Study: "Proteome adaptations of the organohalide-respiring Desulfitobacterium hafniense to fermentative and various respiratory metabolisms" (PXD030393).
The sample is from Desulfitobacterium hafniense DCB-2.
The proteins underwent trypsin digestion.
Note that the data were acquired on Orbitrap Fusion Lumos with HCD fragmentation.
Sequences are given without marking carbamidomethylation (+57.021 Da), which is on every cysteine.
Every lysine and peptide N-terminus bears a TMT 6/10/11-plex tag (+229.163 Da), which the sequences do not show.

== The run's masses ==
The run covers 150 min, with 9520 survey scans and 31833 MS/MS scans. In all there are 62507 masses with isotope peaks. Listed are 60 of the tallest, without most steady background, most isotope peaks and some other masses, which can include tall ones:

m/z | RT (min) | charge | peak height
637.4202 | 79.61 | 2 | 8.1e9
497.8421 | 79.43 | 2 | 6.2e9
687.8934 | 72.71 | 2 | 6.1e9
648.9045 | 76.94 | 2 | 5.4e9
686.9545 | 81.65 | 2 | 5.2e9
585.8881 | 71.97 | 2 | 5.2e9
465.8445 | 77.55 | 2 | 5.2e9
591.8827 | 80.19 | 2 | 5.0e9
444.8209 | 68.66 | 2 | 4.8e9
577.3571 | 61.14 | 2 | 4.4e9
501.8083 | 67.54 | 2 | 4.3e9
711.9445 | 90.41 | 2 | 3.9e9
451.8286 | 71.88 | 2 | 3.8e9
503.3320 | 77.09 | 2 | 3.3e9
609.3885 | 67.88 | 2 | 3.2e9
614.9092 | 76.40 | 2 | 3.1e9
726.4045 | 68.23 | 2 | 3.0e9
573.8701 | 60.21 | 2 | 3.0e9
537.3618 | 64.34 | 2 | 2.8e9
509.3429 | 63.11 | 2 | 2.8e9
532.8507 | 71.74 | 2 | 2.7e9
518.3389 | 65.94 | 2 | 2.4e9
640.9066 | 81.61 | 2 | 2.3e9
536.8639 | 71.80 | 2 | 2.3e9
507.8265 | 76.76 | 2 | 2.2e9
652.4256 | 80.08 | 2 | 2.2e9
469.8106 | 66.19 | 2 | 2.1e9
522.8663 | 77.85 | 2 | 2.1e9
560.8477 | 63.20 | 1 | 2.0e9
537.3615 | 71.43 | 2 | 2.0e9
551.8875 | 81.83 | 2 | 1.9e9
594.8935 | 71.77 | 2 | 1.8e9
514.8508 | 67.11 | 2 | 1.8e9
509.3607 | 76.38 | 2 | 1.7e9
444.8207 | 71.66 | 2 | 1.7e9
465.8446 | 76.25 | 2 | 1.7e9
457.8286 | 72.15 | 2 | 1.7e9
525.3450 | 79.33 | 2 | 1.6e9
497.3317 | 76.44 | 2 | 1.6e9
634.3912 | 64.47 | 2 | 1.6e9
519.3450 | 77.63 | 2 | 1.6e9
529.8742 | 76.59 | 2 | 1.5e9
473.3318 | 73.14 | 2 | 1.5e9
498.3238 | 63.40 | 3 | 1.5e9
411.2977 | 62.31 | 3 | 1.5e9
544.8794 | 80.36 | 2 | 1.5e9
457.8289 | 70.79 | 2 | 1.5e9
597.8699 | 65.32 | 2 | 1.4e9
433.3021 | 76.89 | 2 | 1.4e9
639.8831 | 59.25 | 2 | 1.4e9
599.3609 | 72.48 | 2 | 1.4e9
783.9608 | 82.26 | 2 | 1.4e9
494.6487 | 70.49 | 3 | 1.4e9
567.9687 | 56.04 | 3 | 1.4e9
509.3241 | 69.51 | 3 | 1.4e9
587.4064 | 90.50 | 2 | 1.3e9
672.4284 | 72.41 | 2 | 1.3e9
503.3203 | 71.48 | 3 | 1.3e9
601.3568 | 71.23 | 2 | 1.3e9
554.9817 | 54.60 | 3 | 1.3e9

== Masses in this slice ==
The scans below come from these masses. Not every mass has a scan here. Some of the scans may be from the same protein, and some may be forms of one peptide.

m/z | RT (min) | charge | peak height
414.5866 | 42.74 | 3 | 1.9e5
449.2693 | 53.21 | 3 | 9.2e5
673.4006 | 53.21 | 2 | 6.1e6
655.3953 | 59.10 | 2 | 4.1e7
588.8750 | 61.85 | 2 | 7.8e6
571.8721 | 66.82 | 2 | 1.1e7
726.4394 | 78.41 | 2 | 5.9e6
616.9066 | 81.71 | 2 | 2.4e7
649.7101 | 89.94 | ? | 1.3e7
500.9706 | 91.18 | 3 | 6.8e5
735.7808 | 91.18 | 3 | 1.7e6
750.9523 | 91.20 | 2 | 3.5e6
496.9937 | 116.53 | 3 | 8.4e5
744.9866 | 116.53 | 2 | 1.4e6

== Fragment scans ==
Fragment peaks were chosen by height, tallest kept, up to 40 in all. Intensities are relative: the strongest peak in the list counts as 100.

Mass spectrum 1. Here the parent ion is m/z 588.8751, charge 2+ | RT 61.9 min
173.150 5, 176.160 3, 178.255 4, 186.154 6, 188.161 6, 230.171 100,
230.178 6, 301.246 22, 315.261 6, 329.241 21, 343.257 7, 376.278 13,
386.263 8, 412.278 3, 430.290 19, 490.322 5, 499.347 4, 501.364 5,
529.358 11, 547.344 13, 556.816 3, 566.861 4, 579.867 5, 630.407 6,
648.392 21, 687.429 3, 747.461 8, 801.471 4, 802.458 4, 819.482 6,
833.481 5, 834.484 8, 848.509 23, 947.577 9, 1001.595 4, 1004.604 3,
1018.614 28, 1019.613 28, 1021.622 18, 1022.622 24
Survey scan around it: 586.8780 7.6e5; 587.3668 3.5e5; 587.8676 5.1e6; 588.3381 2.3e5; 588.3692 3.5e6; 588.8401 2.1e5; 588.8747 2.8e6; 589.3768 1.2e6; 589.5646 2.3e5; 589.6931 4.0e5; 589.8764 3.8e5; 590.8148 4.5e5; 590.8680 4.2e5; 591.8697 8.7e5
Labelled peaks:
* 376.278 = y(1)
* 490.322 = y(2)
* 648.392 = y(4)
* 848.509 = y(6)
* 329.241 = b(1)
* 529.358 = b(3)
* 687.429 = b(5)
* 801.471 = b(6)
* 301.246 = a(1)
* 501.364 = a(3)
* 579.867 = precursor-H2O 2+
* 230.171 = cleaved tag
Candidates, best first:
* VISASNK | probable

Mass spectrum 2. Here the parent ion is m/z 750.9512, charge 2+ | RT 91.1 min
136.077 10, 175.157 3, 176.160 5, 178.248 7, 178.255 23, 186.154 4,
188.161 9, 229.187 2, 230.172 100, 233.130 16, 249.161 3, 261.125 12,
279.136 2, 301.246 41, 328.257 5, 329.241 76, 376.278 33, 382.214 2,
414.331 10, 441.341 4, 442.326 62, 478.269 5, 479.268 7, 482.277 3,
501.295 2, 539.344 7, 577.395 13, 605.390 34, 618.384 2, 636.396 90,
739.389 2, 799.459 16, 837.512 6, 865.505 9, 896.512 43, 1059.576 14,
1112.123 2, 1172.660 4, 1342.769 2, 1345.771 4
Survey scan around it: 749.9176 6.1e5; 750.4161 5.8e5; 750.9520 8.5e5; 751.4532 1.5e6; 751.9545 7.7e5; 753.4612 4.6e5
Labelled peaks:
* 376.278 = y(1)
* 539.344 = y(2)
* 636.396 = y(3)
* 799.459 = y(4)
* 896.512 = y(5)
* 1059.576 = y(6)
* 1172.660 = y(7)
* 329.241 = b(1)
* 442.326 = b(2)
* 605.390 = b(3)
* 865.505 = b(5)
* 618.384 = y(3)-H2O
* 301.246 = a(1)
* 414.331 = a(2)
* 577.395 = a(3)
* 837.512 = a(5)
* 233.130 = YP-CO internal
* 261.125 = YP internal
* 136.077 = immonium Y
* 230.172 = cleaved tag
Candidates, best first:
* VIYPYPYK | secure

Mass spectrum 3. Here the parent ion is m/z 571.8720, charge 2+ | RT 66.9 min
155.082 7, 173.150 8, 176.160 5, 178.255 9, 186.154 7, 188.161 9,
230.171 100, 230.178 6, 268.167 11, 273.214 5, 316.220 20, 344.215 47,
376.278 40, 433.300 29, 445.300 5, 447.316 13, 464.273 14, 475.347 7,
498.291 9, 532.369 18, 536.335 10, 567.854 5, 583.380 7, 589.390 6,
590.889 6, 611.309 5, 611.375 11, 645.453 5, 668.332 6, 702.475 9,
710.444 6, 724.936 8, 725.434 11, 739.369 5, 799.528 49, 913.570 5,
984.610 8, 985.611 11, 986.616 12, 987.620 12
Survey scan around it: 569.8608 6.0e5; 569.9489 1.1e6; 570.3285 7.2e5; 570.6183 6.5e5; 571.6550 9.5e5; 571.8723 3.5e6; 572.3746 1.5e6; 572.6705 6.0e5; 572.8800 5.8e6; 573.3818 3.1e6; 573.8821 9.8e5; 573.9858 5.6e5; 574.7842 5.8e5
Labelled peaks:
* 376.278 = y(1)
* 433.300 = y(2)
* 532.369 = y(3)
* 645.453 = y(4)
* 702.475 = y(5)
* 799.528 = y(6)
* 344.215 = b(1)
* 498.291 = b(3)
* 611.375 = b(4)
* 710.444 = b(5)
* 316.220 = a(1)
* 583.380 = a(4)
* 155.082 = PG internal
* 268.167 = PGL internal
* 230.171 = cleaved tag
Candidates, best first:
* NPGLVGK | secure

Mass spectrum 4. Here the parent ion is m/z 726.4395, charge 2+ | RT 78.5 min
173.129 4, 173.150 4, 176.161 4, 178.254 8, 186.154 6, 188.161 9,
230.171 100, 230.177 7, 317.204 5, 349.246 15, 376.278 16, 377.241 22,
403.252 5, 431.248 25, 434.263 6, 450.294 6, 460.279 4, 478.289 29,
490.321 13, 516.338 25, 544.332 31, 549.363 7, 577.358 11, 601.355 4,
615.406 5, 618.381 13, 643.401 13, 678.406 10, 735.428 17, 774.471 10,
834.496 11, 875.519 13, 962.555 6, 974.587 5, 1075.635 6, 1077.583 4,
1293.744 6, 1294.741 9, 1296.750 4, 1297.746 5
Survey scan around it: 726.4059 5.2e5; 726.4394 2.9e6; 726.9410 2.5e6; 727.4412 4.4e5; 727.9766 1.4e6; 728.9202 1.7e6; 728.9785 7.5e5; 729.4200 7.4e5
Labelled peaks:
* 376.278 = y(1)
* 490.321 = y(2)
* 618.381 = y(3)
* 774.471 = y(5)
* 875.519 = y(6)
* 974.587 = y(7)
* 1075.635 = y(8)
* 377.241 = b(1)
* 478.289 = b(2)
* 577.358 = b(3)
* 678.406 = b(4)
* 735.428 = b(5)
* 834.496 = b(6)
* 962.555 = b(7)
* 601.355 = y(3)-NH3
* 460.279 = b(2)-H2O
* 349.246 = a(1)
* 450.294 = a(2)
* 549.363 = a(3)
* 230.171 = cleaved tag
Candidates, best first:
* FTVTGVQNK | secure

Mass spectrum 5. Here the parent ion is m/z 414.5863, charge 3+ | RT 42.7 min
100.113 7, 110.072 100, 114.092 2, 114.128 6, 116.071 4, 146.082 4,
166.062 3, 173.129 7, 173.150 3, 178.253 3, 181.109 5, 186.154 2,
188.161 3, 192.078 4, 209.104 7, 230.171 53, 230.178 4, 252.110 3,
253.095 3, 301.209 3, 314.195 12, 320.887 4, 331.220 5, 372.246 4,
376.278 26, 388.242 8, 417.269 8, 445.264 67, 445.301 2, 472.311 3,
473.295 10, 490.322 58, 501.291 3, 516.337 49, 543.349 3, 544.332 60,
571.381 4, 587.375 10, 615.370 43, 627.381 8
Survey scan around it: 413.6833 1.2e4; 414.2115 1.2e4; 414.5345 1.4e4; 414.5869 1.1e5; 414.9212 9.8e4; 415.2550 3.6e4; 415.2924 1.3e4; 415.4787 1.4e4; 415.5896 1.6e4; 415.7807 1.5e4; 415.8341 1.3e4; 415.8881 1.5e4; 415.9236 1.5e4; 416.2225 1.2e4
Labelled peaks:
* 376.278 = y(1)
* 490.322 = y(2)
* 627.381 = y(3)
* 314.195 = y(3) 2+
* 331.220 = b(1)
* 388.242 = b(2)
* 445.264 = b(3)
* 544.332 = b(4)
* 615.370 = b(5)
* 472.311 = y(2)-H2O
* 473.295 = y(2)-NH3
* 417.269 = a(3)
* 516.337 = a(4)
* 587.375 = a(5)
* 181.109 = AH-CO internal
* 209.104 = AH internal
* 252.110 = HN internal
* 110.072 = immonium H
* 230.171 = cleaved tag
Candidates, best first:
* TGGVAHNK | secure

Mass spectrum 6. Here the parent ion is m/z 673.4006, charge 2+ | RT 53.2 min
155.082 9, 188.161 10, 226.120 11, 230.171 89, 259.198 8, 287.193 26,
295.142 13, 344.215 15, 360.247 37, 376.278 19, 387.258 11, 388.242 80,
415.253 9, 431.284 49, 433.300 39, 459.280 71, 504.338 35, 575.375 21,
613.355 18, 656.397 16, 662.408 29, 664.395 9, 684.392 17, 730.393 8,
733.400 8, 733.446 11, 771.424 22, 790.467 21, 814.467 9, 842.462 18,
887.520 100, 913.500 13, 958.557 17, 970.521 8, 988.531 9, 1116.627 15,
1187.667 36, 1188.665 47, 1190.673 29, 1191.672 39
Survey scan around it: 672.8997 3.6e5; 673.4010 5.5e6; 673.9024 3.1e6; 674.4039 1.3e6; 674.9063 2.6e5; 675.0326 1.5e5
Labelled peaks:
* 376.278 = y(1)
* 433.300 = y(2)
* 504.338 = y(3)
* 575.375 = y(4)
* 662.408 = y(5)
* 733.446 = y(6)
* 790.467 = y(7)
* 887.520 = y(8)
* 958.557 = y(9)
* 287.193 = b(1)
* 388.242 = b(2)
* 459.280 = b(3)
* 613.355 = b(5)
* 684.392 = b(6)
* 771.424 = b(7)
* 842.462 = b(8)
* 913.500 = b(9)
* 970.521 = b(10)
* 259.198 = a(1)
* 360.247 = a(2)
* 431.284 = a(3)
* 656.397 = a(6)
* 814.467 = a(8)
* 664.395 = precursor-H2O 2+
* 155.082 = PG internal
* 226.120 = APG internal
* 230.171 = cleaved tag
Candidates, best first:
* GTAPGASAAGK | secure

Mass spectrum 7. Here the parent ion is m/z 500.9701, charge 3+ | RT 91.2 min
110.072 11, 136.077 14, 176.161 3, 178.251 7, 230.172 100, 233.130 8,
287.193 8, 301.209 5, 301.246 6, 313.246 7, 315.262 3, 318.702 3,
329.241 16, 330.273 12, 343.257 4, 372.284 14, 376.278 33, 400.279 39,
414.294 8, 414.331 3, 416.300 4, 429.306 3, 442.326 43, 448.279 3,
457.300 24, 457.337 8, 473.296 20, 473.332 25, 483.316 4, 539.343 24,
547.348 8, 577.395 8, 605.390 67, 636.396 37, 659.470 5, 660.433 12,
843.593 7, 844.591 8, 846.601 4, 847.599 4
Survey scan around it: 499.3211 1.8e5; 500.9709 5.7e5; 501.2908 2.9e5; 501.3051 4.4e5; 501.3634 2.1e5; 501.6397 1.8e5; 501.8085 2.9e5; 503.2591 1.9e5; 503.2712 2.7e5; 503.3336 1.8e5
Same neutral mass as scan 2, in a different charge state and at about the same time. The peaks in common include that scan's b(1), b(2), b(3), y(1), y(2) and y(3).
Labelled peaks:
* 376.278 = y(1)
* 539.343 = y(2)
* 636.396 = y(3)
* 318.702 = y(3) 2+
* 329.241 = b(1)
* 442.326 = b(2)
* 605.390 = b(3)
* 301.246 = a(1)
* 414.331 = a(2)
* 577.395 = a(3)
* 136.077 = immonium Y
* 230.172 = cleaved tag
Candidates, best first:
* VIYPYPYK | secure

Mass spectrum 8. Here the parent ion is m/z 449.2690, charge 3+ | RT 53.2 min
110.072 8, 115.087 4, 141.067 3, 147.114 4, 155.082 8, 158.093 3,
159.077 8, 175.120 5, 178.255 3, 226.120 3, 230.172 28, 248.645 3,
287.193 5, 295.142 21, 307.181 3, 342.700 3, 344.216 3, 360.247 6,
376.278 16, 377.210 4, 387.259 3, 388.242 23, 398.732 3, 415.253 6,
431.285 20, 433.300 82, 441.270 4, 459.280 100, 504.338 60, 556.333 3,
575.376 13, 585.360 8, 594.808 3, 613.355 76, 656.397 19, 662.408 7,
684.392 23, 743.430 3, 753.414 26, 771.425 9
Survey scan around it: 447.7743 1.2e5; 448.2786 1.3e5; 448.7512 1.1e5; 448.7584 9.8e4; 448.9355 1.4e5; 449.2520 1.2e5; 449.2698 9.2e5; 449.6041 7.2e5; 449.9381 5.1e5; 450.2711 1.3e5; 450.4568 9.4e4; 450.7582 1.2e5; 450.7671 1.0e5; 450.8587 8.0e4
Same neutral mass as scan 6, at another charge and at about the same time. The peaks in common include that scan's b(5), b(6), b(7), y(1), y(2), y(3), y(4) and y(5).
Labelled peaks:
* 376.278 = y(1)
* 433.300 = y(2)
* 504.338 = y(3)
* 575.376 = y(4)
* 662.408 = y(5)
* 287.193 = b(1)
* 388.242 = b(2)
* 459.280 = b(3)
* 556.333 = b(4)
* 613.355 = b(5)
* 684.392 = b(6)
* 771.425 = b(7)
* 441.270 = b(3)-H2O
* 753.414 = b(7)-H2O
* 360.247 = a(2)
* 431.285 = a(3)
* 585.360 = a(5)
* 656.397 = a(6)
* 743.430 = a(7)
* 141.067 = AS-H2O internal
* 155.082 = PG internal
* 159.077 = AS internal
* 226.120 = APG internal
* 230.172 = cleaved tag
Candidates, best first:
* GTAPGASAAGK | secure

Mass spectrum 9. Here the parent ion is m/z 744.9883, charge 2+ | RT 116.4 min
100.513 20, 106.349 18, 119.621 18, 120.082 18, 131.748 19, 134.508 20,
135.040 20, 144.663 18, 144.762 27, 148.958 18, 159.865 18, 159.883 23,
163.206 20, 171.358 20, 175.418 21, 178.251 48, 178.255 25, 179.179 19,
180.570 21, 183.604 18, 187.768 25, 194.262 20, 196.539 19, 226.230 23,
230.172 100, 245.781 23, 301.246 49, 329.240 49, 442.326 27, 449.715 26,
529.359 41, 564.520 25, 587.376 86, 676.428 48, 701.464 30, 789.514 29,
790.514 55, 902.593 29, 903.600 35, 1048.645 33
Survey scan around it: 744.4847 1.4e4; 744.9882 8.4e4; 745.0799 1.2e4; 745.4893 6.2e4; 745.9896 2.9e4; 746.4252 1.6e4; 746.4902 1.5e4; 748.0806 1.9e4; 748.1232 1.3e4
Labelled peaks:
* 587.376 = y(3)
* 329.240 = b(1)
* 442.326 = b(2)
* 529.359 = b(3)
* 676.428 = b(4)
* 789.514 = b(5)
* 902.593 = b(6)
* 301.246 = a(1)
* 120.082 = immonium F
* 230.172 = cleaved tag
Candidates, best first:
* VLSFIIPNK | secure

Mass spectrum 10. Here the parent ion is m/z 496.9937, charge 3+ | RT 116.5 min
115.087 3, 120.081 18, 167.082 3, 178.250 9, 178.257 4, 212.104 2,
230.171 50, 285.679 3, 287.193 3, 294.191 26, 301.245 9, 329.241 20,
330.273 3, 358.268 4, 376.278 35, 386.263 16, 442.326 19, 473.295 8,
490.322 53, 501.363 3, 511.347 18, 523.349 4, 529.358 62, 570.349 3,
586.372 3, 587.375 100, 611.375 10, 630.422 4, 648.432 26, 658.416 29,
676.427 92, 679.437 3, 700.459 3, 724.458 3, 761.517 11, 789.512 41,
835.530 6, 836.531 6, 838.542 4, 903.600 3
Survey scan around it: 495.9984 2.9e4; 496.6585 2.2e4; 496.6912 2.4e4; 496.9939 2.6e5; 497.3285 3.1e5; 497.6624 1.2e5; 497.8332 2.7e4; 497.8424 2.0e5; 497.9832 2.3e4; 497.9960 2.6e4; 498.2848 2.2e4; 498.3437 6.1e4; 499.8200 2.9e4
Same neutral mass as scan 9, in a different charge state and at about the same time. Recurring here: that scan's b(1), b(2), b(3), b(4), b(5) and y(3).
Labelled peaks:
* 376.278 = y(1)
* 490.322 = y(2)
* 587.375 = y(3)
* 294.191 = y(3) 2+
* 700.459 = y(4)
* 329.241 = b(1)
* 442.326 = b(2)
* 529.358 = b(3)
* 676.427 = b(4)
* 789.512 = b(5)
* 358.268 = y(1)-H2O
* 473.295 = y(2)-NH3
* 570.349 = y(3)-NH3
* 285.679 = y(3)-NH3 2+
* 511.347 = b(3)-H2O
* 658.416 = b(4)-H2O
* 301.245 = a(1)
* 501.363 = a(3)
* 648.432 = a(4)
* 761.517 = a(5)
* 212.104 = PN internal
* 120.081 = immonium F
* 230.171 = cleaved tag
Candidates, best first:
* VLSFIIPNK | secure

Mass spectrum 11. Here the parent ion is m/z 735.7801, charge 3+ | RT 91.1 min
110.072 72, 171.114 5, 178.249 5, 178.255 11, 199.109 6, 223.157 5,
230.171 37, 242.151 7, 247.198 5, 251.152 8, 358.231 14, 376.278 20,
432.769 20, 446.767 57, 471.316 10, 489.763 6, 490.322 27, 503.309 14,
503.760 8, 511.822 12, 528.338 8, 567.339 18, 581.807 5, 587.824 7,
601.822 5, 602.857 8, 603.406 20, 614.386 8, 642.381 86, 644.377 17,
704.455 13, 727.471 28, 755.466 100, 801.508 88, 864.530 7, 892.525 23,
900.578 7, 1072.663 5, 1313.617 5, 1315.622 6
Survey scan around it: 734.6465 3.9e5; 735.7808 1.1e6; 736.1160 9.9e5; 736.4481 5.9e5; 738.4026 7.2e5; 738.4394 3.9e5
Labelled peaks:
* 376.278 = y(1)
* 490.322 = y(2)
* 603.406 = y(3)
* 704.455 = y(4)
* 801.508 = y(5)
* 900.578 = y(6)
* 1072.663 = y(8)
* 358.231 = b(1)
* 471.316 = b(2)
* 528.338 = b(3)
* 642.381 = b(4)
* 755.466 = b(5)
* 892.525 = b(6)
* 446.767 = b(6) 2+
* 503.309 = b(7) 2+
* 567.339 = b(8) 2+
* 602.857 = b(9) 2+
* 644.377 = b(10)-H2O 2+
* 614.386 = a(4)
* 727.471 = a(5)
* 864.530 = a(6)
* 171.114 = LG internal
* 199.109 = PT internal
* 223.157 = IH-CO internal
* 242.151 = LQ internal
* 251.152 = IH internal
* 110.072 = immonium H
* 230.171 = cleaved tag
Candidates, best first:
* QLGNIHLQATVPTINK | secure

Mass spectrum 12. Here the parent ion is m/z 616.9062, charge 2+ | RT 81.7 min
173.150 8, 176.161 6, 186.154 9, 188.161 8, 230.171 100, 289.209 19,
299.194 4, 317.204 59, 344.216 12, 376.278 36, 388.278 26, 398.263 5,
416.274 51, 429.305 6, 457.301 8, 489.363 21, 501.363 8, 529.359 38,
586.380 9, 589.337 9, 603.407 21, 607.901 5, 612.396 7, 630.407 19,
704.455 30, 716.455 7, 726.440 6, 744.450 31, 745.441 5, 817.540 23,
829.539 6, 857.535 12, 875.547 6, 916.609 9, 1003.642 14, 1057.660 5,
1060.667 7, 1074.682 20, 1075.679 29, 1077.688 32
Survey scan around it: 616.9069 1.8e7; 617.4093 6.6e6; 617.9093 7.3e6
Labelled peaks:
* 376.278 = y(1)
* 489.363 = y(2)
* 603.407 = y(3)
* 704.455 = y(4)
* 817.540 = y(5)
* 916.609 = y(6)
* 317.204 = b(1)
* 416.274 = b(2)
* 529.359 = b(3)
* 630.407 = b(4)
* 744.450 = b(5)
* 857.535 = b(6)
* 586.380 = y(3)-NH3
* 344.216 = y(4)-NH3 2+
* 398.263 = b(2)-H2O
* 612.396 = b(4)-H2O
* 726.440 = b(5)-H2O
* 289.209 = a(1)
* 388.278 = a(2)
* 501.363 = a(3)
* 716.455 = a(5)
* 829.539 = a(6)
* 607.901 = precursor-H2O 2+
* 230.171 = cleaved tag
Candidates, best first:
* SVLTNLK | secure

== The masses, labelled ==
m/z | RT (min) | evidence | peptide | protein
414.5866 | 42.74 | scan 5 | TGGVAHNK | CoA-substrate-specific enzyme activase (B8FVK1)
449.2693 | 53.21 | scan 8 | GTAPGASAAGK | Acriflavin resistance protein (B8G1J8)
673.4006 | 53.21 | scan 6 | GTAPGASAAGK | Acriflavin resistance protein (B8G1J8)
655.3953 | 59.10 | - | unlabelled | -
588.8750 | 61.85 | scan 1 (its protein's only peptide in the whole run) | VISASNK | Signal-transduction and transcriptional-control protein (Q24ZH2) (rests on one peptide)
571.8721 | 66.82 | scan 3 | NPGLVGK | LPXTG-motif cell wall anchor domain protein (B8FUN8)
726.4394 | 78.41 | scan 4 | FTVTGVQNK | Acriflavin resistance protein (B8G1J8)
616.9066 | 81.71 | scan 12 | SVLTNLK | LPXTG-motif cell wall anchor domain protein (B8FUN8)
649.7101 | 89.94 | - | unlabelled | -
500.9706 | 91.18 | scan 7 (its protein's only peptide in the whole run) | VIYPYPYK | Lytic transglycosylase catalytic (B8FU87) (rests on one peptide)
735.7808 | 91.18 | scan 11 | QLGNIHLQATVPTINK | Acriflavin resistance protein (B8G1J8)
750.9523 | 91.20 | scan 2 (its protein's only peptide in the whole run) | VIYPYPYK | Lytic transglycosylase catalytic (B8FU87) (rests on one peptide)
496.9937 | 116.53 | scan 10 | VLSFIIPNK | LPXTG-motif cell wall anchor domain protein (B8FUN8)
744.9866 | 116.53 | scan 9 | VLSFIIPNK | LPXTG-motif cell wall anchor domain protein (B8FUN8)

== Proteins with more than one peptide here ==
- Scans 3, 9, 10 and 12: 3 peptides of LPXTG-motif cell wall anchor domain protein (Dhaf_4303, B8FUN8). These scans cover residues 232-238, 255-261 and 1103-1111 of its 2122 residues.
- Scans 4, 6, 8 and 11: 3 peptides of Acriflavin resistance protein (Dhaf_3232, B8G1J8). These scans cover residues 176-184, 781-796 and 1012-1022 of its 1029 residues.